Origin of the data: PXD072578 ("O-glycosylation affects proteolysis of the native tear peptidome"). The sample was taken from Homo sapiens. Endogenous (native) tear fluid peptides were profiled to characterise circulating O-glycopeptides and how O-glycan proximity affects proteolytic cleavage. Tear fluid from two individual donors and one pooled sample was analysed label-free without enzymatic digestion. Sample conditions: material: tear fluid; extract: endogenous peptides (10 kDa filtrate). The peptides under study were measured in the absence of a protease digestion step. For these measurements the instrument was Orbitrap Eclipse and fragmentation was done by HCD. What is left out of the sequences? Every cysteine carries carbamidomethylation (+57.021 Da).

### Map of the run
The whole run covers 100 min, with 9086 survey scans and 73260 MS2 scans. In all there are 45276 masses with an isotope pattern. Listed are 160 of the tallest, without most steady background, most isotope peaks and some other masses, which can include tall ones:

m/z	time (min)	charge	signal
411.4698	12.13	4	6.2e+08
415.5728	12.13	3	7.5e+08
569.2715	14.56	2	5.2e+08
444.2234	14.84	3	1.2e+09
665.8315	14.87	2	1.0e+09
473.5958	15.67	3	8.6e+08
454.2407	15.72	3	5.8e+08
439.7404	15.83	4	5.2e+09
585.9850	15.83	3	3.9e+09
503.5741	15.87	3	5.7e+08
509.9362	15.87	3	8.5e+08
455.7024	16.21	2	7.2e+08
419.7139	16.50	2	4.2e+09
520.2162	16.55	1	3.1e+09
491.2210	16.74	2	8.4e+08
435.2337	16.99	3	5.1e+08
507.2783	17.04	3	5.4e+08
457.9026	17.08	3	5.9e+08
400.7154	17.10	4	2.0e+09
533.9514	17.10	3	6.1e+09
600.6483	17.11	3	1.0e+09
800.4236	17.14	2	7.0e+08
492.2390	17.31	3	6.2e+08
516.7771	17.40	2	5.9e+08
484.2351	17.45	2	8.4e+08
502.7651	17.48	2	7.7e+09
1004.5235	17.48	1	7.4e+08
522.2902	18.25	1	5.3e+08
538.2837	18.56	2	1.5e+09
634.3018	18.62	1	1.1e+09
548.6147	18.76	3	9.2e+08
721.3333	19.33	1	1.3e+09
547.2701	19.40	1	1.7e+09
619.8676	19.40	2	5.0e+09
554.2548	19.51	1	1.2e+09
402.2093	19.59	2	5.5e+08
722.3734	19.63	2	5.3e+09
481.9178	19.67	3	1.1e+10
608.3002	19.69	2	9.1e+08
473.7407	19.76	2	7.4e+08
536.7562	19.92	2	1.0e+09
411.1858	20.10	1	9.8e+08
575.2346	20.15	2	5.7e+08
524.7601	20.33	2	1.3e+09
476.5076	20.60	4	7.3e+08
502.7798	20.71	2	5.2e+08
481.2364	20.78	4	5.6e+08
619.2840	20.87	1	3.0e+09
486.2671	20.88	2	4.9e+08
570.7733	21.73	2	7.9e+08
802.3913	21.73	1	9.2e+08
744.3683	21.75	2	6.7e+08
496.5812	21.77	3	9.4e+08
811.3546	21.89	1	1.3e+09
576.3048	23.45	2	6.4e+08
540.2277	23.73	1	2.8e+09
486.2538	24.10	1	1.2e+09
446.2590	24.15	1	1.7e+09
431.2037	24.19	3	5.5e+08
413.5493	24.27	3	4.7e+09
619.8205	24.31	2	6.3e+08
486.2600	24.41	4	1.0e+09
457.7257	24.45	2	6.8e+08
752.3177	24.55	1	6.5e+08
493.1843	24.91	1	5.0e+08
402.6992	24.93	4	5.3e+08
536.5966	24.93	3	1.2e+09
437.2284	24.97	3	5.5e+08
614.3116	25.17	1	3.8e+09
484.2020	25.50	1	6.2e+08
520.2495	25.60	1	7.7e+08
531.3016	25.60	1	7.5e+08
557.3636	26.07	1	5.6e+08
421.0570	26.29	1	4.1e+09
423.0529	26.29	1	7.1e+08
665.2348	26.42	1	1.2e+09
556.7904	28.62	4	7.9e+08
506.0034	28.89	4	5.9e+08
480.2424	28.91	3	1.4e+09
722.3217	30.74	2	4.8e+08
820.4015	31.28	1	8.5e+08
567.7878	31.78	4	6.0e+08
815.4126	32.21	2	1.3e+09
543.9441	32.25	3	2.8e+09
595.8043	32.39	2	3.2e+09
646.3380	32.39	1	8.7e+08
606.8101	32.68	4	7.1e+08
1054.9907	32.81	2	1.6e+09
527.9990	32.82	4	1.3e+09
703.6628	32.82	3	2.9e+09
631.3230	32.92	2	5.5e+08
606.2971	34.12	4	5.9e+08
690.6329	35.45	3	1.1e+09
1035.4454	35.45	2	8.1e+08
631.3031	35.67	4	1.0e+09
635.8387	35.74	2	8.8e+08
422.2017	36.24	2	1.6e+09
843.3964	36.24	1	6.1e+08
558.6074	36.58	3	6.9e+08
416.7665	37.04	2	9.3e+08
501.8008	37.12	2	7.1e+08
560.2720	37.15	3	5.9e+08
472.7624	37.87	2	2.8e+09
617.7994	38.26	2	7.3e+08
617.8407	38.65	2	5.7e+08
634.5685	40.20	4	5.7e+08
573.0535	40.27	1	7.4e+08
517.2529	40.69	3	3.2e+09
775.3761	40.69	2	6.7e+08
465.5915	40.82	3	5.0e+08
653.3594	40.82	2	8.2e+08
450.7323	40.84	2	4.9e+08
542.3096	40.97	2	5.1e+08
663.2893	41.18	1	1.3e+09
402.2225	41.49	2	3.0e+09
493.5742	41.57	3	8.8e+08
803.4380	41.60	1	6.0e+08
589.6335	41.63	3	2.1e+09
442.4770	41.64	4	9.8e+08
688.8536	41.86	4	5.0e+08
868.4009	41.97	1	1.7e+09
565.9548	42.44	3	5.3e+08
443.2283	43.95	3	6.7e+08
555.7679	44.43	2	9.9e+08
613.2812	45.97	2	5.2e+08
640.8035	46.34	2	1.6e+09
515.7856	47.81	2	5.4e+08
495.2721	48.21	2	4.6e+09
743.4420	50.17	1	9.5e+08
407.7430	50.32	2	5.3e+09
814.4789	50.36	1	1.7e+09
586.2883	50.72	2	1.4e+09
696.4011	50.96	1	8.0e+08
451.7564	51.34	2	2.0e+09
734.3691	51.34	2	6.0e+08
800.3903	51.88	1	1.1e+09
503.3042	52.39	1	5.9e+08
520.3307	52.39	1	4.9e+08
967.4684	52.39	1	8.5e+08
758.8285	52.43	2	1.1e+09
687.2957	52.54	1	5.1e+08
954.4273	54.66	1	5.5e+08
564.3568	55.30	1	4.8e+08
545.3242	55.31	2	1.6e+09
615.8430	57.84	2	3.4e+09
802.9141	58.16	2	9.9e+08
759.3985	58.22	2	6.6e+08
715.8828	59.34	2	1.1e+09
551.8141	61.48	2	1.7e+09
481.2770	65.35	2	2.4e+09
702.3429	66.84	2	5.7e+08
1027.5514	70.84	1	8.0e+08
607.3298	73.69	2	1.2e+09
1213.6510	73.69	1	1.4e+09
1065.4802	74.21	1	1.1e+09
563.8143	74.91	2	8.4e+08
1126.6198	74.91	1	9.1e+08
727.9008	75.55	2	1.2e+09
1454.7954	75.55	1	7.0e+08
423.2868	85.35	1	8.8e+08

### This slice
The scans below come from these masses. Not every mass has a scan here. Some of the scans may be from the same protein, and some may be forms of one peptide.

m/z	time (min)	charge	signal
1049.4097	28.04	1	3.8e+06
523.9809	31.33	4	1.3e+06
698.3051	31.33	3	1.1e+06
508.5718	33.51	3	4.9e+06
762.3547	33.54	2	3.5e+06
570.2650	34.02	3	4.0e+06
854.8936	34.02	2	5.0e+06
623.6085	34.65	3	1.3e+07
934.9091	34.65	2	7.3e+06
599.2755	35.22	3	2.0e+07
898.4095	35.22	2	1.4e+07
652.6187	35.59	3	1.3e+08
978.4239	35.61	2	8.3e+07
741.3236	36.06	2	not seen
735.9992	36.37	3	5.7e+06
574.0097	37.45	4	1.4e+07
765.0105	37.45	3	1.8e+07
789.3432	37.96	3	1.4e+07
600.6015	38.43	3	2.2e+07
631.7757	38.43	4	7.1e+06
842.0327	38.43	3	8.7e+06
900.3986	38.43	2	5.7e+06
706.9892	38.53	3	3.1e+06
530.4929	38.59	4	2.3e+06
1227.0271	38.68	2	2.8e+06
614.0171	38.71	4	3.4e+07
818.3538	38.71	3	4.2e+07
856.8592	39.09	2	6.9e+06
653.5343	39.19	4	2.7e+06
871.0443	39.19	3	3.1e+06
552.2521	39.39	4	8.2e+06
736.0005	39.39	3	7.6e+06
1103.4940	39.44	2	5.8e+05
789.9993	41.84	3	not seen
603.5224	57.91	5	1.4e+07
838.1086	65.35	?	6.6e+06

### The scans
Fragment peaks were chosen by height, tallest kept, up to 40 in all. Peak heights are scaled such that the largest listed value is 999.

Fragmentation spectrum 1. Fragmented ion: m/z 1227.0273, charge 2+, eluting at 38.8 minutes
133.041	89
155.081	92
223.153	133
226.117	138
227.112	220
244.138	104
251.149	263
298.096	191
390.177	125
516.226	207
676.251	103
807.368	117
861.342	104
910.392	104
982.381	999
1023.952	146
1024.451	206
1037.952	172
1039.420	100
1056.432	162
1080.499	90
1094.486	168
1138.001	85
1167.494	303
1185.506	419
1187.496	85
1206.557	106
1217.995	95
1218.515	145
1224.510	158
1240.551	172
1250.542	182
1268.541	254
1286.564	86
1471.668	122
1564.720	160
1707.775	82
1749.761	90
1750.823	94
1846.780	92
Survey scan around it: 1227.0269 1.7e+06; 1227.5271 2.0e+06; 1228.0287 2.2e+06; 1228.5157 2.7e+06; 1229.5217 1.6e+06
Assigned peaks: 516.226 y4; 676.251 y5; 861.342 y7; 1185.506 y11; 1286.564 y12; 1471.668 y14; 244.138 b2; 982.381 b7; 1039.420 b8; 1167.494 b9; 1268.541 b10; 1037.952 b18^2; 1094.486 b19^2; 1138.001 b20^2; 227.112 b2-NH3; 390.177 b3-NH3; 1250.542 b10-H2O; 1240.551 a10; 1218.515 p-NH3^2; 155.081 internal PG; 223.153 internal HL-CO; 226.117 internal PGA; 251.149 internal HL; 298.096 internal CH; 133.041 Imm-C(cam)
What it could be:
  SRYWCNDGKTPGAVNACHLSC (prob. 99%)
Protein: Lysozyme C (LYZ, P61626)

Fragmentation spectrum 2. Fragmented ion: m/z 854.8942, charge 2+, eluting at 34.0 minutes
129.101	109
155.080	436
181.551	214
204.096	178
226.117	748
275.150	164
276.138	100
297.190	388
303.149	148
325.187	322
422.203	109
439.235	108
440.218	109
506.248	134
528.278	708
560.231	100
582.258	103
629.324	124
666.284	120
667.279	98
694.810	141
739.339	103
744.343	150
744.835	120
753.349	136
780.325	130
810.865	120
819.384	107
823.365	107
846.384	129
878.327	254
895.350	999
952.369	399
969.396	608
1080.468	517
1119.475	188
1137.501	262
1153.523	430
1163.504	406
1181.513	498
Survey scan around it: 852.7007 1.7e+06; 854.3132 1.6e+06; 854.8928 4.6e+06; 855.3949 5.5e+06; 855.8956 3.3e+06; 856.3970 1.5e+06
Assigned peaks: 204.096 y2; 528.278 y6; 629.324 y7; 506.248 b3; 666.284 b4; 780.325 b5; 895.350 b6; 952.369 b7; 1080.468 b8; 1181.513 b9; 753.349 b13^2; 303.149 b2-NH3; 878.327 b6-NH3; 1163.504 b9-H2O; 582.258 b9-H2O^2; 694.810 b12-H2O^2; 744.343 b13-H2O^2; 744.835 b13-NH3^2; 1153.523 a9; 846.384 p-NH3^2; 155.080 internal PG; 226.117 internal PGA; 325.187 internal PGAV
What it could be:
  RYWCNDGKTPGAVNA (prob. 99%)
Protein: Lysozyme C (LYZ, P61626)

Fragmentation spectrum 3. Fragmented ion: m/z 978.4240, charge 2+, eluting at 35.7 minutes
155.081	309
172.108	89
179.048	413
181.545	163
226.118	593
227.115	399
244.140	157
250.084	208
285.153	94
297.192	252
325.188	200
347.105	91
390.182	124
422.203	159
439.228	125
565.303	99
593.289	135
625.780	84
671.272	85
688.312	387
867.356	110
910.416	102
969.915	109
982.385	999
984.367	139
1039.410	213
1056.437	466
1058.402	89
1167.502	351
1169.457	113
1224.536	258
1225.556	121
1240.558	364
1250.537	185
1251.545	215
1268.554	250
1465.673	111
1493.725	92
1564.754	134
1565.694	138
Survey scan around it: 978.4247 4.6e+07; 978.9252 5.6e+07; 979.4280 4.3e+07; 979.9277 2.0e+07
Relative to scan 1, the neutral mass is about 497.21 Da lighter. The peaks in common include scan 1's b2, b7, b8, b9 and b10. Moved by the same mass: scan 1's y5 to 179.048 (y1 here), y11 to 688.312 (y7 here).
Assigned peaks: 179.048 y1; 250.084 y2; 688.312 y7; 244.140 b2; 593.289 b4; 867.356 b6; 982.385 b7; 1039.410 b8; 1167.502 b9; 1268.554 b10; 347.105 y3-NH3; 671.272 y7-NH3; 227.115 b2-NH3; 390.182 b3-NH3; 1250.537 b10-H2O; 1251.545 b10-NH3; 625.780 b10-H2O^2; 1240.558 a10; 969.915 p-NH3^2; 155.081 internal PG; 226.118 internal PGA; 325.188 internal PGAV; 439.228 internal PGAVN
What it could be:
  SRYWCNDGKTPGAVNAC (prob. 99%)
Protein: Lysozyme C (LYZ, P61626)

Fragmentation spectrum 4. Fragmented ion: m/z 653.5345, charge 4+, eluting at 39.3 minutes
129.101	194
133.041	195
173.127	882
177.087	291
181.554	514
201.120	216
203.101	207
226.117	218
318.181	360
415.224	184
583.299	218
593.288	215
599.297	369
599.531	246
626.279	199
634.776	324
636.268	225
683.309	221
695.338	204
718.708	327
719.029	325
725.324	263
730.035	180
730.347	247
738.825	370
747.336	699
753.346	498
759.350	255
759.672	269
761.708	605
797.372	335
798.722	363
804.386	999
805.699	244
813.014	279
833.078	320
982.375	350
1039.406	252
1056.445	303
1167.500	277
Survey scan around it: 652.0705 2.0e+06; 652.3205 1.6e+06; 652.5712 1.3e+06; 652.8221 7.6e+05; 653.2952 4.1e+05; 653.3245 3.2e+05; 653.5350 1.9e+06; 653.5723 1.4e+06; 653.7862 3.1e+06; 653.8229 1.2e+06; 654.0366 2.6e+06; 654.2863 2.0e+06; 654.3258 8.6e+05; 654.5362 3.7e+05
Relative to scan 1, the neutral mass is about 158.07 Da heavier. The peaks in common include that scan's b7, b8 and b9.
Assigned peaks: 177.087 y2; 593.288 b4; 982.375 b7; 1039.406 b8; 1167.500 b9; 634.776 b10^2; 683.309 b11^2; 747.336 b13^2; 738.825 b13-NH3^2; 226.117 internal PGA
What it could be:
  SRYWCNDGKTPGAVNACHLSCSA (prob. 90%)
Protein: Lysozyme C (LYZ, P61626)

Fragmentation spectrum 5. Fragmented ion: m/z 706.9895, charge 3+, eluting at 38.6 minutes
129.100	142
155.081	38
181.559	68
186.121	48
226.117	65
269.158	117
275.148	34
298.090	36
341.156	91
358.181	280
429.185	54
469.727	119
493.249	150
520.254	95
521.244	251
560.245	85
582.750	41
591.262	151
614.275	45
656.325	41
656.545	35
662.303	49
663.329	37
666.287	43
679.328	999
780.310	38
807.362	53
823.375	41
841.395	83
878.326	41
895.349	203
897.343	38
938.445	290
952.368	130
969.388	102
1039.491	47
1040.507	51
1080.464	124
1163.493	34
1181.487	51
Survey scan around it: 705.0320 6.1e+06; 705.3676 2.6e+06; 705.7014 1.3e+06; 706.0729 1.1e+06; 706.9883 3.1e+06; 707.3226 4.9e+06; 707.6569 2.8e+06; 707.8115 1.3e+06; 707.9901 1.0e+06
Compared with scan 2, this peptide measures about 410.17 Da heavier. The peaks in common include that scan's b4, b5, b6, b7 and b8. Shifted by that mass: scan 2's y2 to 614.275 (y5 here), y6 to 938.445 (y9 here), y7 to 1039.491 (y10 here).
Assigned peaks: 269.158 y2; 429.185 y3; 614.275 y5; 841.395 y8; 938.445 y9; 469.727 y9^2; 1039.491 y10; 520.254 y10^2; 807.362 y15^2; 666.287 b4; 780.310 b5; 895.349 b6; 952.368 b7; 1080.464 b8; 591.262 b9^2; 878.326 b6-NH3; 1163.493 b9-H2O; 582.750 b9-NH3^2; 226.117 internal PGA
What it could be:
  RYWCNDGKTPGAVNACHL (prob. 99%)
Protein: Lysozyme C (LYZ, P61626)

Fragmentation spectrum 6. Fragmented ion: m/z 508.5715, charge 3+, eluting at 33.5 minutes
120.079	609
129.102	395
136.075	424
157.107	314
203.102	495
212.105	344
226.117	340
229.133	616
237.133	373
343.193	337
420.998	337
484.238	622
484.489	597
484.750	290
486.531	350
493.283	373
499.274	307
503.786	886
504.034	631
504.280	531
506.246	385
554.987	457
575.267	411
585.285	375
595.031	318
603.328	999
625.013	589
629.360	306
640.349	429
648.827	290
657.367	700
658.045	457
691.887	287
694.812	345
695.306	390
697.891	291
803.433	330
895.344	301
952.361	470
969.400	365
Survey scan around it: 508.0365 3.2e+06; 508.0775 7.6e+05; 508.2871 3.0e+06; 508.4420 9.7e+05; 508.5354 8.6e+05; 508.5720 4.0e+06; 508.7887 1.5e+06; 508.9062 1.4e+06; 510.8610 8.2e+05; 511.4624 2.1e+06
Against scan 2, this peptide measures about 185.08 Da lighter. Shared peaks include that scan's b3, b6 and b7. Shifted by that mass: scan 2's y6 to 343.193 (y4 here).
Assigned peaks: 343.193 y4; 629.360 y7; 506.246 b3; 895.344 b6; 952.361 b7; 694.812 b12-H2O^2; 695.306 b12-NH3^2; 136.075 Imm-Y
What it could be:
  RYWCNDGKTPGAV (prob. 90%)
Protein: Lysozyme C (LYZ, P61626)

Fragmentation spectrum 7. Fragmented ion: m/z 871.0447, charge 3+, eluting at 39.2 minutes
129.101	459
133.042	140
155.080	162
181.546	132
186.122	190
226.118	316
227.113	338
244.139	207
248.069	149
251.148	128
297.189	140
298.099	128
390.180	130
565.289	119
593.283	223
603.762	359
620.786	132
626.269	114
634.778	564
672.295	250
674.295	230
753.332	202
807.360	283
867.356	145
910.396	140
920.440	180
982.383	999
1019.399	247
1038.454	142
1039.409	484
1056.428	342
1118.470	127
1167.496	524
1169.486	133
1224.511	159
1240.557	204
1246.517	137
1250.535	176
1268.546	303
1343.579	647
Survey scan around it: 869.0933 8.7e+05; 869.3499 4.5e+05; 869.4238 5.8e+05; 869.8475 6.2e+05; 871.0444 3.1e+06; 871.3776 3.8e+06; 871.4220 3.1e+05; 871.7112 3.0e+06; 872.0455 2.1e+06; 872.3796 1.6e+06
Same neutral mass as scan 4, at another charge and at about the same time. Shared peaks include scan 4's b4, b7, b8, b9 and b10^2.
Assigned peaks: 674.295 y6; 1019.399 y9; 1118.470 y10; 1246.517 y12; 1343.579 y13; 672.295 y13^2; 244.139 b2; 593.283 b4; 867.356 b6; 982.383 b7; 1039.409 b8; 1167.496 b9; 1268.546 b10; 634.778 b10^2; 227.113 b2-NH3; 390.180 b3-NH3; 1250.535 b10-H2O; 626.269 b10-NH3^2; 565.289 a4; 1240.557 a10; 155.080 internal PG; 186.122 internal GK; 226.118 internal PGA; 248.069 internal SC; 251.148 internal HL; 298.099 internal CH; 133.042 Imm-C(cam)
What it could be:
  SRYWCNDGKTPGAVNACHLSCSA (prob. 99%)
Protein: Lysozyme C (LYZ, P61626)

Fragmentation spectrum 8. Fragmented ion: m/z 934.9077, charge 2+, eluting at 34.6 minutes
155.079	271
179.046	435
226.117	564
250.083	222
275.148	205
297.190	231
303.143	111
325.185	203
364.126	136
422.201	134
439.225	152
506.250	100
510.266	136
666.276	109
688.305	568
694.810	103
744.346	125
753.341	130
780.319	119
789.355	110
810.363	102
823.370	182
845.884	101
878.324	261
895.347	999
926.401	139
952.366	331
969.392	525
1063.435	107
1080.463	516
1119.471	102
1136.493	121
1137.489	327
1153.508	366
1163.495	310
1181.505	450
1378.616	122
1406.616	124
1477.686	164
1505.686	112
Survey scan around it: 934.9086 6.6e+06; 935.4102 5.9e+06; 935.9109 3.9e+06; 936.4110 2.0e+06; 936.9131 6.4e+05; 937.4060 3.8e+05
Relative to scan 3, this peptide measures about 87.03 Da lighter. Shared peaks include that scan's y1, y2 and y7. Moved by the same mass: that scan's b4 to 506.250 (b3 here), b6 to 780.319 (b5 here), b7 to 895.347 (b6 here), b8 to 952.366 (b7 here), b9 to 1080.463 (b8 here).
Assigned peaks: 179.046 y1; 250.083 y2; 364.126 y3; 688.305 y7; 789.355 y8; 506.250 b3; 666.276 b4; 780.319 b5; 895.347 b6; 952.366 b7; 1080.463 b8; 1181.505 b9; 1406.616 b12; 1505.686 b13; 753.341 b13^2; 810.363 b14^2; 845.884 b15^2; 303.143 b2-NH3; 878.324 b6-NH3; 1063.435 b8-NH3; 1163.495 b9-H2O; 694.810 b12-H2O^2; 744.346 b13-H2O^2; 1153.508 a9; 1378.616 a12; 1477.686 a13; 926.401 p-NH3^2; 155.079 internal PG; 226.117 internal PGA; 325.185 internal PGAV; 439.225 internal PGAVN; 510.266 internal PGAVNA
What it could be:
  RYWCNDGKTPGAVNAC (prob. 99%)
Protein: Lysozyme C (LYZ, P61626)

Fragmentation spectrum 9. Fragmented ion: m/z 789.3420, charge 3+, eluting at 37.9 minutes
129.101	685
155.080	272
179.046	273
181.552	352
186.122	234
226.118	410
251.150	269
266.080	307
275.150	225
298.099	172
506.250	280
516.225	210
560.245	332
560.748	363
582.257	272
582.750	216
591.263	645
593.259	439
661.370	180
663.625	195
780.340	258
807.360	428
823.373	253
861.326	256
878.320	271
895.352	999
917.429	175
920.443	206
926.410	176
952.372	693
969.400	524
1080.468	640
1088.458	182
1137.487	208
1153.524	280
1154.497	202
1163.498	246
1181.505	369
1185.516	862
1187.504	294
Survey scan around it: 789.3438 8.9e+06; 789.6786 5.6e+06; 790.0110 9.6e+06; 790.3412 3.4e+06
Relative to scan 1, this peptide measures about 87.04 Da lighter. Shared peaks include scan 1's y4, y7 and y11. Shifted by that mass: scan 1's b7 to 895.352 (b6 here), b8 to 952.372 (b7 here), b9 to 1080.468 (b8 here), b10 to 1181.505 (b9 here).
Assigned peaks: 179.046 y1; 266.080 y2; 516.225 y4; 861.326 y7; 1088.458 y10; 1185.516 y11; 593.259 y11^2; 506.250 b3; 895.352 b6; 952.372 b7; 1080.468 b8; 1181.505 b9; 591.263 b9^2; 878.320 b6-NH3; 1163.498 b9-H2O; 582.257 b9-H2O^2; 582.750 b9-NH3^2; 1153.524 a9; 155.080 internal PG; 186.122 internal GK; 226.118 internal PGA; 251.150 internal HL
What it could be:
  RYWCNDGKTPGAVNACHLSC (prob. 99%)
Protein: Lysozyme C (LYZ, P61626)

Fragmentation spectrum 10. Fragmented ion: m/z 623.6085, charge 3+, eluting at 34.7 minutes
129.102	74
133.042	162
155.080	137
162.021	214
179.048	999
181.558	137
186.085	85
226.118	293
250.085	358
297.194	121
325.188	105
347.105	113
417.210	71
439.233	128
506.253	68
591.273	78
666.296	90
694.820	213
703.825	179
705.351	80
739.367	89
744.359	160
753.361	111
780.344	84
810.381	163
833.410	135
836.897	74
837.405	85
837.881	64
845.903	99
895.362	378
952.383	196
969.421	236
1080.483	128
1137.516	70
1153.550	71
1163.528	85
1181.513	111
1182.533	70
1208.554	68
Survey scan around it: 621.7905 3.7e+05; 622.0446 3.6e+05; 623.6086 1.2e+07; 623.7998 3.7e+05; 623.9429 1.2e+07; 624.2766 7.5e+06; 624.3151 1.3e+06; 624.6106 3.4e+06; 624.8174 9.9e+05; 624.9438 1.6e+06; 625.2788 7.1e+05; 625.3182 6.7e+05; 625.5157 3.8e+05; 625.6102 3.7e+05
The same neutral mass as scan 8, in a different charge state and at about the same time. The peaks in common include scan 8's b6, b7, b8, b9, b14^2, b15^2, y1 and y2.
Assigned peaks: 179.048 y1; 250.085 y2; 506.253 b3; 666.296 b4; 780.344 b5; 895.362 b6; 952.383 b7; 1080.483 b8; 1181.513 b9; 591.273 b9^2; 703.825 b12^2; 753.361 b13^2; 810.381 b14^2; 845.903 b15^2; 347.105 y3-NH3; 1163.528 b9-H2O; 694.820 b12-H2O^2; 744.359 b13-H2O^2; 836.897 b15-H2O^2; 439.233 internal PGAVN; 837.405 b15-H2O^2 iso1
What it could be:
  RYWCNDGKTPGAVNAC (prob. 99%)
Protein: Lysozyme C (LYZ, P61626)

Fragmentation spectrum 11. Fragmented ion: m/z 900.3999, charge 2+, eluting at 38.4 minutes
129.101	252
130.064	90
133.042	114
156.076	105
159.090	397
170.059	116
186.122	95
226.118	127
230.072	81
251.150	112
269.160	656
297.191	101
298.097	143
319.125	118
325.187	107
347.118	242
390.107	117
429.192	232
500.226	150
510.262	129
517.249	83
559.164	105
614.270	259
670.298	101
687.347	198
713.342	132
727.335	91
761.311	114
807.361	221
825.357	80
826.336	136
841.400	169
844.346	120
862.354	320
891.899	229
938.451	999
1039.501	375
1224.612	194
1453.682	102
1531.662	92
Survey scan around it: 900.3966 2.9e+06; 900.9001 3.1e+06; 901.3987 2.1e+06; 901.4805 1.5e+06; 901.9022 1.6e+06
Against scan 5, the neutral mass is about 319.16 Da lighter. Shared peaks include scan 5's y2, y3, y5, y8, y9, y10 and y15^2. Moved by the same mass: scan 5's b4 to 347.118 (b2 here), b8 to 761.311 (b6 here).
Assigned peaks: 269.160 y2; 429.192 y3; 500.226 y4; 614.270 y5; 713.342 y6; 841.400 y8; 938.451 y9; 1039.501 y10; 1224.612 y12; 1453.682 y14; 807.361 y15^2; 347.118 b2; 761.311 b6; 862.354 b7; 1531.662 b14; 251.150 y2-H2O; 559.164 b4-NH3; 844.346 b7-H2O; 826.336 b15-NH3^2; 319.125 a2; 891.899 p-NH3^2; 186.122 internal GK; 226.118 internal PGA; 298.097 internal CH; 325.187 internal PGAV; 390.107 internal CND; 133.042 Imm-C(cam); 159.090 Imm-W
What it could be:
  WCNDGKTPGAVNACHL (prob. 99%)
Protein: Lysozyme C (LYZ, P61626)

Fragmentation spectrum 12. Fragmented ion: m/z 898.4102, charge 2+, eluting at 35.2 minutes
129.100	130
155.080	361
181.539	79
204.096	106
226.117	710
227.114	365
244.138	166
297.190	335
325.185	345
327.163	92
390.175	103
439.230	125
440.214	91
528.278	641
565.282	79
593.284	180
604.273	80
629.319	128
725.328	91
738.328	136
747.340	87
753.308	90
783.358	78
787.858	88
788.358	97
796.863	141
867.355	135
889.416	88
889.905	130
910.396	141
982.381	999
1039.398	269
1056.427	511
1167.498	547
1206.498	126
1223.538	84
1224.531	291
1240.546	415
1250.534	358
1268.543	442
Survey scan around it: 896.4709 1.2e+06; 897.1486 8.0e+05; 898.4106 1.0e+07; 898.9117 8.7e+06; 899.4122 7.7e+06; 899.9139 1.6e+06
Compared with scan 2, this peptide measures about 87.03 Da heavier. The peaks in common include that scan's y2, y6 and y7. Shifted by that mass: that scan's b3 to 593.284 (b4 here), b4 to 753.308 (b5 here), b5 to 867.355 (b6 here), b6 to 982.381 (b7 here), b7 to 1039.398 (b8 here).
Assigned peaks: 204.096 y2; 528.278 y6; 629.319 y7; 244.138 b2; 593.284 b4; 753.308 b5; 867.355 b6; 982.381 b7; 1039.398 b8; 1167.498 b9; 1268.543 b10; 747.340 b13^2; 796.863 b14^2; 227.114 b2-NH3; 390.175 b3-NH3; 1250.534 b10-H2O; 738.328 b13-H2O^2; 787.858 b14-H2O^2; 788.358 b14-NH3^2; 565.282 a4; 1240.546 a10; 889.416 p-H2O^2; 889.905 p-NH3^2; 155.080 internal PG; 226.117 internal PGA; 325.185 internal PGAV; 327.163 internal TPGA; 439.230 internal PGAVN
What it could be:
  SRYWCNDGKTPGAVNA (prob. 99%)
Protein: Lysozyme C (LYZ, P61626)

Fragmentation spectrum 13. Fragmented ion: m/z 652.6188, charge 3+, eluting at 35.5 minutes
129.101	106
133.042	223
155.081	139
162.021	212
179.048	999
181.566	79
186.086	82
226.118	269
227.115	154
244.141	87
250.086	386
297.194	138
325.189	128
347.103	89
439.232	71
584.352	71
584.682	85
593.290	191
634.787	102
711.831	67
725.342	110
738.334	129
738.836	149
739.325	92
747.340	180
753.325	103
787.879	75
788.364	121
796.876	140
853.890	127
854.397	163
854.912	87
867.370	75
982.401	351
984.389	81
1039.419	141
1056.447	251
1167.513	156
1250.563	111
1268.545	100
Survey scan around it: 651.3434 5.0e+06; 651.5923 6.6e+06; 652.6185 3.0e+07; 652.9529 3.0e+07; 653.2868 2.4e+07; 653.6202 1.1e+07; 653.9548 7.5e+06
Same neutral mass as scan 3, at another charge and at about the same time. Shared peaks include that scan's b4, b6, b7, b8, b9, b10, y1 and y2.
Assigned peaks: 179.048 y1; 250.086 y2; 244.141 b2; 593.290 b4; 753.325 b5; 867.370 b6; 982.401 b7; 1039.419 b8; 1167.513 b9; 1268.545 b10; 634.787 b10^2; 711.831 b12^2; 747.340 b13^2; 796.876 b14^2; 853.890 b15^2; 347.103 y3-NH3; 227.115 b2-NH3; 1250.563 b10-H2O; 738.334 b13-H2O^2; 738.836 b13-NH3^2; 787.879 b14-H2O^2; 788.364 b14-NH3^2; 325.189 internal PGAV; 439.232 internal PGAVN; 854.397 b15^2 iso1
What it could be:
  SRYWCNDGKTPGAVNAC (prob. 99%)
Protein: Lysozyme C (LYZ, P61626)

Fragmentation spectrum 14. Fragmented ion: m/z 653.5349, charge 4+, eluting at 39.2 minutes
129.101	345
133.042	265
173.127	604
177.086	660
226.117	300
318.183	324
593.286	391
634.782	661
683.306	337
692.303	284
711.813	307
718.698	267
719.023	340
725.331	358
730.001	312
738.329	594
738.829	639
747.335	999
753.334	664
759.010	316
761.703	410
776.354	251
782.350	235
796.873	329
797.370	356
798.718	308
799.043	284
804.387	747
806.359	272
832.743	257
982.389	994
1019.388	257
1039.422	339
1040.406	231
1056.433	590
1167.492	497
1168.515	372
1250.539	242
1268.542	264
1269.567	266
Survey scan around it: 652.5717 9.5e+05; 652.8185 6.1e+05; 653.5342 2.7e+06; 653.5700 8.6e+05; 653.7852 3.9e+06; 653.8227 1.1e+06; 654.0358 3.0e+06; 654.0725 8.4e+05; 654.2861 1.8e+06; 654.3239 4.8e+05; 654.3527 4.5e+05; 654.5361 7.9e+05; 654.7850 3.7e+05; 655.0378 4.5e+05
The same precursor as scan 4 and at about the same time. The peaks in common include that scan's b4, b7, b8, b9, b10^2, b11^2, b13^2 and y2.
Assigned peaks: 177.086 y2; 1019.388 y9; 593.286 b4; 982.389 b7; 1039.422 b8; 1167.492 b9; 1268.542 b10; 634.782 b10^2; 683.306 b11^2; 711.813 b12^2; 747.335 b13^2; 796.873 b14^2; 692.303 b18^3; 730.001 b19^3; 759.010 b20^3; 806.359 y16-H2O^2; 1250.539 b10-H2O; 738.329 b13-H2O^2; 738.829 b13-NH3^2; 226.117 internal PGA; 133.042 Imm-C(cam); 797.370 b14^2 iso1
What it could be:
  SRYWCNDGKTPGAVNACHLSCSA (prob. 99%)
Protein: Lysozyme C (LYZ, P61626)

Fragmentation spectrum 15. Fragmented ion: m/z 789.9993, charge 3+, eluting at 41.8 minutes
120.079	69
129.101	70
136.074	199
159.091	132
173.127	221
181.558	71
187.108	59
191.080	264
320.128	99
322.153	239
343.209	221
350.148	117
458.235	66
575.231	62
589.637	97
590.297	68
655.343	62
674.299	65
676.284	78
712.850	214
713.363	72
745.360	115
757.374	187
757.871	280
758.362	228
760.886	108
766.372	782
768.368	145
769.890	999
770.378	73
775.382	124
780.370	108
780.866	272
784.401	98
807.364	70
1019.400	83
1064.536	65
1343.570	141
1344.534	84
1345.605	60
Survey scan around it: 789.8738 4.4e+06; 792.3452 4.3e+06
Compared with scan 7, the neutral mass is about 243.14 Da lighter. The peaks in common include that scan's y6, y9 and y13. Shifted by that mass: that scan's b4 to 350.148 (b2 here).
Assigned peaks: 674.299 y6; 1019.400 y9; 1343.570 y13; 350.148 b2; 322.153 a2; 136.074 Imm-Y; 159.091 Imm-W
What it could be:
  YWCNDGKTPGAVNACHLSCSA (prob. 60%)
Protein: Lysozyme C (LYZ, P61626), if the peptide is right

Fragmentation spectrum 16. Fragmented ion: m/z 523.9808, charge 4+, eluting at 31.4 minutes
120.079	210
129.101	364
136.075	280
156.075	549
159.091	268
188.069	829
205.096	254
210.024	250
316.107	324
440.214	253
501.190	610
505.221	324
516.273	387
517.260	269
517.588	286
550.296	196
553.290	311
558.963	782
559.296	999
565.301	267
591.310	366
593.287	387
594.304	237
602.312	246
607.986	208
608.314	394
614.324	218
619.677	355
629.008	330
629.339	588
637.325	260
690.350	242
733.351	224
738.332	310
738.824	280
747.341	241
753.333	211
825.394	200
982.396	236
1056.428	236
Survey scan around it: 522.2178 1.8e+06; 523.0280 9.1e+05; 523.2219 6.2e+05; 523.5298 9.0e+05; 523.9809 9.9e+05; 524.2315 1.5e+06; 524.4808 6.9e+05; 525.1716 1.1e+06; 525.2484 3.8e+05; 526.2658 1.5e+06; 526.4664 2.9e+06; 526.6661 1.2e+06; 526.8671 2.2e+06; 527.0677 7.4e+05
Compared with scan 13, the neutral mass is about 137.06 Da heavier. Recurring here: that scan's b4, b7 and b13^2. Moved by the same mass: scan 13's y1 to 316.107 (y2 here).
Assigned peaks: 156.075 y1; 316.107 y2; 501.190 y4; 593.287 b4; 982.396 b7; 747.341 b13^2; 738.332 b13-H2O^2; 738.824 b13-NH3^2; 136.075 Imm-Y; 159.091 Imm-W
What it could be:
  SRYWCNDGKTPGAVNACH (prob. 90%)
Protein: Lysozyme C (LYZ, P61626)

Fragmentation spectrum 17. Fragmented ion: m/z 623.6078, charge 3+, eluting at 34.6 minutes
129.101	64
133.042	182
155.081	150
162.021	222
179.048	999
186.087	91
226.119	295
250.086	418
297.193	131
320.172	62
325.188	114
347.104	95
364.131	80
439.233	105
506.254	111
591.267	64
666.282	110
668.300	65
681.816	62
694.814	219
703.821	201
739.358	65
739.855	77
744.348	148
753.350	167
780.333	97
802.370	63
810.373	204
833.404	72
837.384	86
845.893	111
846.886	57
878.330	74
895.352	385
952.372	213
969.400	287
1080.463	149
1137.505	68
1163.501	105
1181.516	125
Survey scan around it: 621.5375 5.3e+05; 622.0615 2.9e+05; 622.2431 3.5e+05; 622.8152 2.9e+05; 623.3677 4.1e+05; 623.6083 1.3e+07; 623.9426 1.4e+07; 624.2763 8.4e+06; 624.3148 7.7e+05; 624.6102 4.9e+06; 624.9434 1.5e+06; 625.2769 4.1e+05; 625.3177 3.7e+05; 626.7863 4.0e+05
Same neutral mass as scan 8, at another charge and at about the same time. The peaks in common include scan 8's b8, b9, b13^2, b14^2, b15^2, y1, y2 and y3.
Assigned peaks: 179.048 y1; 250.086 y2; 364.131 y3; 320.172 b2; 506.254 b3; 666.282 b4; 780.333 b5; 895.352 b6; 952.372 b7; 1080.463 b8; 1181.516 b9; 668.300 b11^2; 703.821 b12^2; 753.350 b13^2; 810.373 b14^2; 845.893 b15^2; 347.104 y3-NH3; 878.330 b6-NH3; 1163.501 b9-H2O; 694.814 b12-H2O^2; 744.348 b13-H2O^2; 837.384 b15-NH3^2; 155.081 internal PG; 186.087 internal NA; 226.119 internal PGA; 325.188 internal PGAV; 439.233 internal PGAVN; 133.042 Imm-C(cam)
What it could be:
  RYWCNDGKTPGAVNAC (prob. 99%)
Protein: Lysozyme C (LYZ, P61626)

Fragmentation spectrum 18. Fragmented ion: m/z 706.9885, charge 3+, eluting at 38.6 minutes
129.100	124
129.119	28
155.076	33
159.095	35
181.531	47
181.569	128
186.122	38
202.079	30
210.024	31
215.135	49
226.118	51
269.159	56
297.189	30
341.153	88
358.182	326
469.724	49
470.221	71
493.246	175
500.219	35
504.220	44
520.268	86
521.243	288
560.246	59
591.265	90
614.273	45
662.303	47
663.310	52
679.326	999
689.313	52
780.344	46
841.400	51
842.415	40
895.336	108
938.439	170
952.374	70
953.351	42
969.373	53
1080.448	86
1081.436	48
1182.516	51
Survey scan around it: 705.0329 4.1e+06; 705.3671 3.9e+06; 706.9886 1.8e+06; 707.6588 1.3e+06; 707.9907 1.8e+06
Same precursor as scan 5 and at about the same time. The peaks in common include that scan's b7, b8, b9^2, y2, y5, y8, y9 and y9^2.
Assigned peaks: 269.159 y2; 500.219 y4; 614.273 y5; 841.400 y8; 938.439 y9; 469.724 y9^2; 895.336 b6; 952.374 b7; 1080.448 b8; 591.265 b9^2; 226.118 internal PGA; 159.095 Imm-W
What it could be:
  RYWCNDGKTPGAVNACHL (prob. 90%)
Protein: Lysozyme C (LYZ, P61626)

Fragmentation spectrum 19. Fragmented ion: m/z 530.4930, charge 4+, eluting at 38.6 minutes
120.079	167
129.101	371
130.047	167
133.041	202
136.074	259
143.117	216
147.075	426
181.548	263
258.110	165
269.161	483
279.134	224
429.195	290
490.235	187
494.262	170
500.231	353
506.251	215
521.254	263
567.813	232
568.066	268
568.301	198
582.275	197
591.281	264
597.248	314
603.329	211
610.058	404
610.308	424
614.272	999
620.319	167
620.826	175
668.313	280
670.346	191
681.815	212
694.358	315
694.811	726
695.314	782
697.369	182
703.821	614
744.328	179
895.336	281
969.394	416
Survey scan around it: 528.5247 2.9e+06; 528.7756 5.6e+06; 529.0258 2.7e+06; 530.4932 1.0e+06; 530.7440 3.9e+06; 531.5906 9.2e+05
Same neutral mass as scan 18, at another charge and at about the same time. The peaks in common include scan 18's b6, y2, y4 and y5.
Assigned peaks: 269.161 y2; 429.195 y3; 500.231 y4; 614.272 y5; 506.251 b3; 895.336 b6; 703.821 b12^2; 597.248 y5-NH3; 694.811 b12-H2O^2; 695.314 b12-NH3^2; 136.074 Imm-Y
What it could be:
  RYWCNDGKTPGAVNACHL (prob. 90%)
Protein: Lysozyme C (LYZ, P61626)

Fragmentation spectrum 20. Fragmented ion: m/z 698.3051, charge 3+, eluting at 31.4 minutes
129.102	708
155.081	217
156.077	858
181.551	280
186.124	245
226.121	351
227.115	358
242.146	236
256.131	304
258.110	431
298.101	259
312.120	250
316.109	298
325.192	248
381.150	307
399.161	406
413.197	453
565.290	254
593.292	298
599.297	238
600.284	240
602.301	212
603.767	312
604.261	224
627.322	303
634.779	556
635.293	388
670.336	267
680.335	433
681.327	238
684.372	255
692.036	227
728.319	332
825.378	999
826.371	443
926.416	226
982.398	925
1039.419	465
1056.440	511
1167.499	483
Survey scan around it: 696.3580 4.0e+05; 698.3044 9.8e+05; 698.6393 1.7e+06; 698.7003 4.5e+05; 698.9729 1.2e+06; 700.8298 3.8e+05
Same neutral mass as scan 16, at another charge and at about the same time. Shared peaks include that scan's b4, b7, y1 and y2.
Assigned peaks: 156.077 y1; 316.109 y2; 728.319 y7; 825.378 y8; 413.197 y8^2; 926.416 y9; 593.292 b4; 982.398 b7; 1039.419 b8; 1167.499 b9; 634.779 b10^2; 298.101 y2-H2O; 227.115 b2-NH3; 565.290 a4; 226.121 internal PGA; 256.131 internal TPG
What it could be:
  SRYWCNDGKTPGAVNACH (prob. 90%)
Protein: Lysozyme C (LYZ, P61626)

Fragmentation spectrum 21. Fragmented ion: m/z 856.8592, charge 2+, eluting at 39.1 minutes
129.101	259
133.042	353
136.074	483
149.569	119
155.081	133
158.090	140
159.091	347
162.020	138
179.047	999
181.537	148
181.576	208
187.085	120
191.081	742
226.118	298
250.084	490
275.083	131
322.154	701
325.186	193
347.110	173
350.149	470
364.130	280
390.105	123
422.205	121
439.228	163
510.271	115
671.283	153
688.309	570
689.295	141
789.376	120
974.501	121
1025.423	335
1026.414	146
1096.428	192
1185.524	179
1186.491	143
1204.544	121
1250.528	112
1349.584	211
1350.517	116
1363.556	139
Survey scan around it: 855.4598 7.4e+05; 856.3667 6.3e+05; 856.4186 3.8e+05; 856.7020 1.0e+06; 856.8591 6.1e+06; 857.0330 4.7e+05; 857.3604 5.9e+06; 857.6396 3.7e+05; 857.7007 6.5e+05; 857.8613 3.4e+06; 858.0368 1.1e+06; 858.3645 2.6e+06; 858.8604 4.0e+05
Against scan 8, this peptide measures about 156.10 Da lighter. Recurring here: scan 8's y1, y2, y3 and y7. Moved by the same mass: scan 8's b3 to 350.149 (b2 here), b9 to 1025.423 (b8 here), b12 to 1250.528 (b11 here), b13 to 1349.584 (b12 here).
Assigned peaks: 179.047 y1; 250.084 y2; 364.130 y3; 688.309 y7; 1363.556 y13; 350.149 b2; 1025.423 b8; 1250.528 b11; 1349.584 b12; 671.283 y7-NH3; 1185.524 y12-H2O; 322.154 a2; 155.081 internal PG; 226.118 internal PGA; 275.083 internal CN; 325.186 internal PGAV; 390.105 internal CND; 439.228 internal PGAVN; 133.042 Imm-C(cam); 136.074 Imm-Y; 159.091 Imm-W
What it could be:
  YWCNDGKTPGAVNAC (prob. 90%)
Protein: Lysozyme C (LYZ, P61626)

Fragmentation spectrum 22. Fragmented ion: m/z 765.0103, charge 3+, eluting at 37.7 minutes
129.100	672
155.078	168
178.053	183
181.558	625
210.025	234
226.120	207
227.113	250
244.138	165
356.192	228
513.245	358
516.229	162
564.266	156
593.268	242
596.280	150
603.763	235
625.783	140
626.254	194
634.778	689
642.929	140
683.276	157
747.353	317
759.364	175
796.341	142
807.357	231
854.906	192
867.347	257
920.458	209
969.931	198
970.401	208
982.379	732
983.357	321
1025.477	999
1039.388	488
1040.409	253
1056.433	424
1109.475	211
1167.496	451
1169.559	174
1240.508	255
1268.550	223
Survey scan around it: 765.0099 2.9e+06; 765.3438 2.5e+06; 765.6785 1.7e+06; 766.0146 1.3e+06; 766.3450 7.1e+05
Relative to scan 1, this peptide measures about 160.03 Da lighter. Shared peaks include scan 1's b2, b7, b9 and b10. Shifted by that mass: that scan's y4 to 356.192 (y3 here), y5 to 516.229 (y4 here), y11 to 1025.477 (y10 here).
Assigned peaks: 356.192 y3; 516.229 y4; 1025.477 y10; 513.245 y10^2; 244.138 b2; 867.347 b6; 982.379 b7; 1039.388 b8; 1167.496 b9; 1268.550 b10; 634.778 b10^2; 227.113 b2-NH3; 625.783 b10-H2O^2; 626.254 b10-NH3^2; 226.120 internal PGA
What it could be:
  SRYWCNDGKTPGAVNACHLS (prob. 90%)
Protein: Lysozyme C (LYZ, P61626)

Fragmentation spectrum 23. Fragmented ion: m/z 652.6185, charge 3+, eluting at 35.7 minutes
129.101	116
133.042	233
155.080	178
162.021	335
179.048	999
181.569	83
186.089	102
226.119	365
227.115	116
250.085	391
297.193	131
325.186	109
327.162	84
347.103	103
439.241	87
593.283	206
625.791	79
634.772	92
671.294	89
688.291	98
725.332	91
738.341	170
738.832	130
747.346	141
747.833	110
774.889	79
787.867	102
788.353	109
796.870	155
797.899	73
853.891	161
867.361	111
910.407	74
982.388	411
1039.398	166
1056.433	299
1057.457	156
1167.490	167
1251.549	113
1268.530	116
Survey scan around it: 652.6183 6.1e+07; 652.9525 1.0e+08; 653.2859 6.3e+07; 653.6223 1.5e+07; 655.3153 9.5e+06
The same neutral mass as scan 3, at another charge and at about the same time. Recurring here: that scan's b4, b6, b7, b8, b9, b10, y1 and y2.
Assigned peaks: 179.048 y1; 250.085 y2; 593.283 b4; 867.361 b6; 982.388 b7; 1039.398 b8; 1167.490 b9; 1268.530 b10; 634.772 b10^2; 747.346 b13^2; 796.870 b14^2; 853.891 b15^2; 347.103 y3-NH3; 671.294 y7-NH3; 227.115 b2-NH3; 738.341 b13-H2O^2; 738.832 b13-NH3^2; 787.867 b14-H2O^2; 788.353 b14-NH3^2; 155.080 internal PG; 186.089 internal NA; 226.119 internal PGA; 325.186 internal PGAV; 133.042 Imm-C(cam)
What it could be:
  SRYWCNDGKTPGAVNAC (prob. 99%)
Protein: Lysozyme C (LYZ, P61626)

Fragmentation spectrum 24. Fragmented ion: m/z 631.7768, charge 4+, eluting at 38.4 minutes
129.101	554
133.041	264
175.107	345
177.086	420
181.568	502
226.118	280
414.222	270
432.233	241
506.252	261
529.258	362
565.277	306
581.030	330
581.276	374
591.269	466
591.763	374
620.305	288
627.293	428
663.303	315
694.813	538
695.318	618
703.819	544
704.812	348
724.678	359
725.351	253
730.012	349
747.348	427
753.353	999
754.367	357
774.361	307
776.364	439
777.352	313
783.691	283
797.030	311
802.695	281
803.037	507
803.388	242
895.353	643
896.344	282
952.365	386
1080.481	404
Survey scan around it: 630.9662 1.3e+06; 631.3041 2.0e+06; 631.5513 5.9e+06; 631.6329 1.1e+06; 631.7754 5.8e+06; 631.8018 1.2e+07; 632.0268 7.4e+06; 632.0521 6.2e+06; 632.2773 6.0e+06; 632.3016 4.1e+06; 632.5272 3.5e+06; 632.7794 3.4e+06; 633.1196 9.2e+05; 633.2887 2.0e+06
Relative to scan 4, the neutral mass is about 87.03 Da lighter. The peaks in common include scan 4's y2. Shifted by that mass, divided by the ion's charge: that scan's b4 to 506.252 (b3 here), b7 to 895.353 (b6 here), b8 to 952.365 (b7 here), b9 to 1080.481 (b8 here), b10^2 to 591.269 (b9^2 here).
Assigned peaks: 177.086 y2; 506.252 b3; 895.353 b6; 952.365 b7; 1080.481 b8; 591.269 b9^2; 703.819 b12^2; 753.353 b13^2; 663.303 b17^3; 730.012 b19^3; 694.813 b12-H2O^2; 695.318 b12-NH3^2; 226.118 internal PGA
What it could be:
  RYWCNDGKTPGAVNACHLSCSA (prob. 90%)
Protein: Lysozyme C (LYZ, P61626)

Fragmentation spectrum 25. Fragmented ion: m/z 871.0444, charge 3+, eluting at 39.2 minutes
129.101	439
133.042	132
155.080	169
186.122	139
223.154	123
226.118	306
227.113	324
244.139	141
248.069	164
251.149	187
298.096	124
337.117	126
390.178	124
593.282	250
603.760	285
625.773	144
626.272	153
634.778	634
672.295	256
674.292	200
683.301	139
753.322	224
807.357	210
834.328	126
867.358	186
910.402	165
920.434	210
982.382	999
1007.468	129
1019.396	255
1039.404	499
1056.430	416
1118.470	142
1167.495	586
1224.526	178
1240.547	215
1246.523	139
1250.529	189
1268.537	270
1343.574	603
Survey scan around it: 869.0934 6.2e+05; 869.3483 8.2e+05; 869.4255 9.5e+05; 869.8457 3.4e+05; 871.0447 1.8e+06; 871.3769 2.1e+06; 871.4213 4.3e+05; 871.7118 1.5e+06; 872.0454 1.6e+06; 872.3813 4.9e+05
The same neutral mass as scan 14, at another charge and at about the same time. Recurring here: scan 14's b4, b7, b8, b9, b10, b10^2, b11^2 and y9.
Assigned peaks: 337.117 y3; 674.292 y6; 834.328 y7; 1019.396 y9; 1118.470 y10; 1246.523 y12; 1343.574 y13; 672.295 y13^2; 244.139 b2; 593.282 b4; 753.322 b5; 867.358 b6; 982.382 b7; 1039.404 b8; 1167.495 b9; 1268.537 b10; 634.778 b10^2; 683.301 b11^2; 227.113 b2-NH3; 390.178 b3-NH3; 1250.529 b10-H2O; 625.773 b10-H2O^2; 626.272 b10-NH3^2; 1240.547 a10; 155.080 internal PG; 186.122 internal GK; 223.154 internal HL-CO; 226.118 internal PGA; 248.069 internal SC; 251.149 internal HL; 298.096 internal CH; 133.042 Imm-C(cam)
What it could be:
  SRYWCNDGKTPGAVNACHLSCSA (prob. 99%)
Protein: Lysozyme C (LYZ, P61626)

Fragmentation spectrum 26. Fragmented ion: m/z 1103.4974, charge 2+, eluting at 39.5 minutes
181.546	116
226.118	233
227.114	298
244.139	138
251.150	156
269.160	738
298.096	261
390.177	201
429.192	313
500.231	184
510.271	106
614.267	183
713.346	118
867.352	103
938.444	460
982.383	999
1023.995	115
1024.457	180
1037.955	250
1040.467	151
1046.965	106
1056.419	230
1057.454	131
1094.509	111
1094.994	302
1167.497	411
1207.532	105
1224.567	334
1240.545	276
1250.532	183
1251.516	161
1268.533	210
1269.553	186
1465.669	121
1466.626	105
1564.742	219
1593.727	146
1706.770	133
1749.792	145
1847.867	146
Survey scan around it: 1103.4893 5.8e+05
Relative to scan 22, the neutral mass is about 87.03 Da lighter. Shared peaks include scan 22's b2, b6, b7, b9 and b10. Shifted by that mass: that scan's y3 to 269.160 (y2 here), y4 to 429.192 (y3 here), y10 to 938.444 (y9 here).
Assigned peaks: 269.160 y2; 429.192 y3; 500.231 y4; 614.267 y5; 713.346 y6; 938.444 y9; 244.139 b2; 867.352 b6; 982.383 b7; 1167.497 b9; 1268.533 b10; 1706.770 b15; 1037.955 b18^2; 251.150 y2-H2O; 227.114 b2-NH3; 390.177 b3-NH3; 1250.532 b10-H2O; 1251.516 b10-NH3; 1240.545 a10; 1094.509 p-H2O^2; 1094.994 p-NH3^2; 226.118 internal PGA; 298.096 internal CH
What it could be:
  SRYWCNDGKTPGAVNACHL (prob. 99%)
Protein: Lysozyme C (LYZ, P61626)

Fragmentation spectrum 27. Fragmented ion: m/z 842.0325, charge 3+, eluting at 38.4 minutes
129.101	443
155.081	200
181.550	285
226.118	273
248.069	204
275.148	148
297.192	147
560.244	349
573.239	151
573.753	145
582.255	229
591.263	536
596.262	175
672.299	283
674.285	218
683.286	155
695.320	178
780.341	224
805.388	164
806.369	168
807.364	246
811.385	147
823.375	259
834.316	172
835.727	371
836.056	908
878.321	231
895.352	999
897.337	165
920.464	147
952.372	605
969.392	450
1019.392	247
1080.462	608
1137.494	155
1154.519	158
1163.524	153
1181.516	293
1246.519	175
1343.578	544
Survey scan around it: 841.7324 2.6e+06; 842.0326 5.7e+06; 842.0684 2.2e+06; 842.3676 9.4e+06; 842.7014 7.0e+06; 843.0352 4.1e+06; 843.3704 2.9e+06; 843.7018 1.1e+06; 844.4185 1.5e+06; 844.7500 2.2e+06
The same neutral mass as scan 24, at another charge and at about the same time. The peaks in common include that scan's b6, b7, b8 and b9^2.
Assigned peaks: 674.285 y6; 834.316 y7; 1019.392 y9; 1246.519 y12; 1343.578 y13; 672.299 y13^2; 895.352 b6; 952.372 b7; 1080.462 b8; 1181.516 b9; 591.263 b9^2; 806.369 y16-H2O^2; 878.321 b6-NH3; 1163.524 b9-H2O; 582.255 b9-H2O^2; 155.081 internal PG; 226.118 internal PGA; 248.069 internal SC
What it could be:
  RYWCNDGKTPGAVNACHLSCSA (prob. 90%)
Protein: Lysozyme C (LYZ, P61626)

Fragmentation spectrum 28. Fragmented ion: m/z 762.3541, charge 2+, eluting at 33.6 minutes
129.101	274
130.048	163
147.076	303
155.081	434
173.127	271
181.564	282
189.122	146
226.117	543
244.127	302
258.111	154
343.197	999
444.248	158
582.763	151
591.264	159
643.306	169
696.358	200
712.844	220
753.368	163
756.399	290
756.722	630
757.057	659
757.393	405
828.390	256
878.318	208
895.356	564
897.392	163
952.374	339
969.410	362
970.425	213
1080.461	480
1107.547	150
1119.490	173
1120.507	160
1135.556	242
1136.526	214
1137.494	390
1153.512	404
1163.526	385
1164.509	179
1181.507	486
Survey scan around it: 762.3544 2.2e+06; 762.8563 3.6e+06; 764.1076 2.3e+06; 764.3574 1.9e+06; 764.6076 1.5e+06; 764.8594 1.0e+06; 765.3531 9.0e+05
Same neutral mass as scan 6, at another charge and at about the same time. Shared peaks include that scan's b6, b7 and y4.
Assigned peaks: 189.122 y2; 343.197 y4; 444.248 y5; 895.356 b6; 952.374 b7; 1080.461 b8; 1181.507 b9; 591.264 b9^2; 878.318 b6-NH3; 1163.526 b9-H2O; 1164.509 b9-NH3; 226.117 internal PGA
What it could be:
  RYWCNDGKTPGAV (prob. 90%)
Protein: Lysozyme C (LYZ, P61626)

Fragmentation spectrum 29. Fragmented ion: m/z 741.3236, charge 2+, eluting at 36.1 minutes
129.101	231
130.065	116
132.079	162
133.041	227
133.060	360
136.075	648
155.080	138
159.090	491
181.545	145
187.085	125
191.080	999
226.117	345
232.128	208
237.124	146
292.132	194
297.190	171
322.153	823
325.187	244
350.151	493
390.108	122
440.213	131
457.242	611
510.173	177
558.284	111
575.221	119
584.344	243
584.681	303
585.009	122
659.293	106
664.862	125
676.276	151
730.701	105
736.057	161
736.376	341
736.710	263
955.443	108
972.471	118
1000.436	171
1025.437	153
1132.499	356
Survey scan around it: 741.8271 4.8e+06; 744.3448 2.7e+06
Against scan 21, the neutral mass is about 231.07 Da lighter. Shared peaks include scan 21's b2. Moved by the same mass: that scan's y3 to 133.060 (y1 here), y7 to 457.242 (y5 here), y13 to 1132.499 (y11 here).
Assigned peaks: 133.060 y1; 232.128 y2; 457.242 y5; 558.284 y6; 972.471 y10; 1132.499 y11; 350.151 b2; 510.173 b3; 440.213 y5-NH3; 955.443 y10-NH3; 322.153 a2; 155.080 internal PG; 226.117 internal PGA; 325.187 internal PGAV; 390.108 internal CND; 133.041 Imm-C(cam); 136.075 Imm-Y; 159.090 Imm-W
What it could be:
  YWCNDGKTPGAVN (prob. 99%)
Protein: Lysozyme C (LYZ, P61626)

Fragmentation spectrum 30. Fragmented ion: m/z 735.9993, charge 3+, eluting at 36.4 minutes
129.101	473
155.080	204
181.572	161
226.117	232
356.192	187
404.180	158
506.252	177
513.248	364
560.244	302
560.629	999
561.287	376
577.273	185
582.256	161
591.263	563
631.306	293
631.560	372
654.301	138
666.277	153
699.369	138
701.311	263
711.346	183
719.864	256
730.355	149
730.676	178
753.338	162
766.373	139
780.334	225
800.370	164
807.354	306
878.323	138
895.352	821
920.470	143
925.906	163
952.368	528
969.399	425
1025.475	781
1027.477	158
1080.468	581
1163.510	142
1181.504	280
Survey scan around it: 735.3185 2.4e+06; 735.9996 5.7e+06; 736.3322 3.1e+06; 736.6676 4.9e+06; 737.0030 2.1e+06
Against scan 5, this peptide measures about 87.03 Da heavier. Shared peaks include scan 5's b4, b6, b7, b8 and b9^2. Moved by the same mass, divided by the ion's charge: scan 5's y2 to 356.192 (y3 here), y5 to 701.311 (y6 here), y9 to 1025.475 (y10 here), y9^2 to 513.248 (y10^2 here).
Assigned peaks: 356.192 y3; 701.311 y6; 800.370 y7; 1025.475 y10; 513.248 y10^2; 506.252 b3; 666.277 b4; 780.334 b5; 895.352 b6; 952.368 b7; 1080.468 b8; 1181.504 b9; 591.263 b9^2; 753.338 b13^2; 925.906 b16^2; 878.323 b6-NH3; 1163.510 b9-H2O; 582.256 b9-H2O^2; 155.080 internal PG; 226.117 internal PGA
What it could be:
  RYWCNDGKTPGAVNACHLS (prob. 99%)
Protein: Lysozyme C (LYZ, P61626)

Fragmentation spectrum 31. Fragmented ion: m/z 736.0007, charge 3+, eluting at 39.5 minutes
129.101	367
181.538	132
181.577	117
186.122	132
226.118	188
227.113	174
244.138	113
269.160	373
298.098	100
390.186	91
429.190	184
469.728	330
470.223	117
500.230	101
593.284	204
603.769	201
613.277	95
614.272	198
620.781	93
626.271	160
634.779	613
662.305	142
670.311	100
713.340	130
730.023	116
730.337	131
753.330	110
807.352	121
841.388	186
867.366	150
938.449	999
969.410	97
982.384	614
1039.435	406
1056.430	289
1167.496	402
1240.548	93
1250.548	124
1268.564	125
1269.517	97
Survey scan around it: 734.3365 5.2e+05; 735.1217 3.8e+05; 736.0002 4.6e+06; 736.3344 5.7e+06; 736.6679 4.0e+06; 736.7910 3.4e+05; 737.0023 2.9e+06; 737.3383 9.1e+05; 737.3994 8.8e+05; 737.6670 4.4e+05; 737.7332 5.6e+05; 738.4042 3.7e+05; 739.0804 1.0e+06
The same neutral mass as scan 26, in a different charge state and at about the same time. Shared peaks include that scan's b7, b9, y2, y3, y4, y5, y6 and y9.
Assigned peaks: 269.160 y2; 429.190 y3; 500.230 y4; 614.272 y5; 713.340 y6; 841.388 y8; 938.449 y9; 469.728 y9^2; 807.352 y15^2; 244.138 b2; 593.284 b4; 867.366 b6; 982.384 b7; 1167.496 b9; 1268.564 b10; 634.779 b10^2; 969.410 b17^2; 227.113 b2-NH3; 1250.548 b10-H2O; 626.271 b10-NH3^2; 1240.548 a10; 730.337 p-NH3^3; 186.122 internal GK; 226.118 internal PGA; 298.098 internal CH
What it could be:
  SRYWCNDGKTPGAVNACHL (prob. 99%)
Protein: Lysozyme C (LYZ, P61626)

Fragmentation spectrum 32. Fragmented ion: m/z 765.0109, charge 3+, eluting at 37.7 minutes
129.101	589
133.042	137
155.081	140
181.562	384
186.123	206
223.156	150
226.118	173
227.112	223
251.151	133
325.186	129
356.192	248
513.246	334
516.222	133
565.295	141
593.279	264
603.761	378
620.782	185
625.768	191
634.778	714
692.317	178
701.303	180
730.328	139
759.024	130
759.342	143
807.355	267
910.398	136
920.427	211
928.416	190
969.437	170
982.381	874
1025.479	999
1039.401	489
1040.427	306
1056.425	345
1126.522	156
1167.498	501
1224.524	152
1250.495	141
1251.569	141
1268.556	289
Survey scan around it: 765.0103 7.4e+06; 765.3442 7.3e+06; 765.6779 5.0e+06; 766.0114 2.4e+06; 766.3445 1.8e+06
Same precursor as scan 22 and at about the same time. Shared peaks include scan 22's b8, b9, b10, b10^2, y3, y4, y10 and y10^2.
Assigned peaks: 356.192 y3; 516.222 y4; 701.303 y6; 928.416 y9; 1025.479 y10; 513.246 y10^2; 1126.522 y11; 593.279 b4; 982.381 b7; 1039.401 b8; 1167.498 b9; 1268.556 b10; 634.778 b10^2; 969.437 b17^2; 227.112 b2-NH3; 625.768 b10-H2O^2; 759.342 p-NH3^3; 155.081 internal PG; 186.123 internal GK; 223.156 internal HL-CO; 226.118 internal PGA; 251.151 internal HL; 325.186 internal PGAV; 133.042 Imm-C(cam)
What it could be:
  SRYWCNDGKTPGAVNACHLS (prob. 90%)
Protein: Lysozyme C (LYZ, P61626)

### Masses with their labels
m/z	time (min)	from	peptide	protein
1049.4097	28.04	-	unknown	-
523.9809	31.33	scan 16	SRYWCNDGKTPGAVNACH	LYZ
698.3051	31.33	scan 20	SRYWCNDGKTPGAVNACH	LYZ
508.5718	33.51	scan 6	RYWCNDGKTPGAV	LYZ
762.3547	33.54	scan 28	RYWCNDGKTPGAV	LYZ
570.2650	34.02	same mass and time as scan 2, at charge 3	RYWCNDGKTPGAVNA	LYZ
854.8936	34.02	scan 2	RYWCNDGKTPGAVNA	LYZ
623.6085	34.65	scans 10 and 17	RYWCNDGKTPGAVNAC	LYZ
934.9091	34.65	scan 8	RYWCNDGKTPGAVNAC	LYZ
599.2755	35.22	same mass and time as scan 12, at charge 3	SRYWCNDGKTPGAVNA	LYZ
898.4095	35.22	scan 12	SRYWCNDGKTPGAVNA	LYZ
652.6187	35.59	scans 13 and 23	SRYWCNDGKTPGAVNAC	LYZ
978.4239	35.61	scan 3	SRYWCNDGKTPGAVNAC	LYZ
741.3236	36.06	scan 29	YWCNDGKTPGAVN	LYZ
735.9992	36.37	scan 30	RYWCNDGKTPGAVNACHLS	LYZ
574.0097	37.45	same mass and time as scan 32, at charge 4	SRYWCNDGKTPGAVNACHLS	LYZ
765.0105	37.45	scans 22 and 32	SRYWCNDGKTPGAVNACHLS	LYZ
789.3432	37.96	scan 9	RYWCNDGKTPGAVNACHLSC	LYZ
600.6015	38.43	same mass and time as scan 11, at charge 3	WCNDGKTPGAVNACHL	LYZ
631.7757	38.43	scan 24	RYWCNDGKTPGAVNACHLSCSA	LYZ
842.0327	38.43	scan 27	RYWCNDGKTPGAVNACHLSCSA	LYZ
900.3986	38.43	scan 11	WCNDGKTPGAVNACHL	LYZ
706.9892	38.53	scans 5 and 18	RYWCNDGKTPGAVNACHL	LYZ
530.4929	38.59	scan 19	RYWCNDGKTPGAVNACHL	LYZ
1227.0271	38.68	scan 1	SRYWCNDGKTPGAVNACHLSC	LYZ
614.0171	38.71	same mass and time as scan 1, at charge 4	SRYWCNDGKTPGAVNACHLSC	LYZ
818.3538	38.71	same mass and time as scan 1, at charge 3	SRYWCNDGKTPGAVNACHLSC	LYZ
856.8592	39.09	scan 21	YWCNDGKTPGAVNAC	LYZ
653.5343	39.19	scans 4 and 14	SRYWCNDGKTPGAVNACHLSCSA	LYZ
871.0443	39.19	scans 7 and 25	SRYWCNDGKTPGAVNACHLSCSA	LYZ
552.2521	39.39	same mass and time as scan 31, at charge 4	SRYWCNDGKTPGAVNACHL	LYZ
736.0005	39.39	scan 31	SRYWCNDGKTPGAVNACHL	LYZ
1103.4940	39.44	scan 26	SRYWCNDGKTPGAVNACHL	LYZ
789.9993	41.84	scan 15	YWCNDGKTPGAVNACHLSCSA (uncertain)	LYZ, if the peptide is right
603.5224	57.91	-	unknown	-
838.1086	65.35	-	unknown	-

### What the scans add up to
- Scans 1, 2, 3, 4, 5, 6, 7, 8, 9, 10, 11, 12, 13, 14, 16, 17, 18, 19, 20, 21, 22, 23, 24, 25, 26, 27, 28, 29, 30, 31 and 32: 17 peptides of Lysozyme C (LYZ, P61626). These scans cover residues 79-101 of its 148 residues. Scan 15 may belong here too.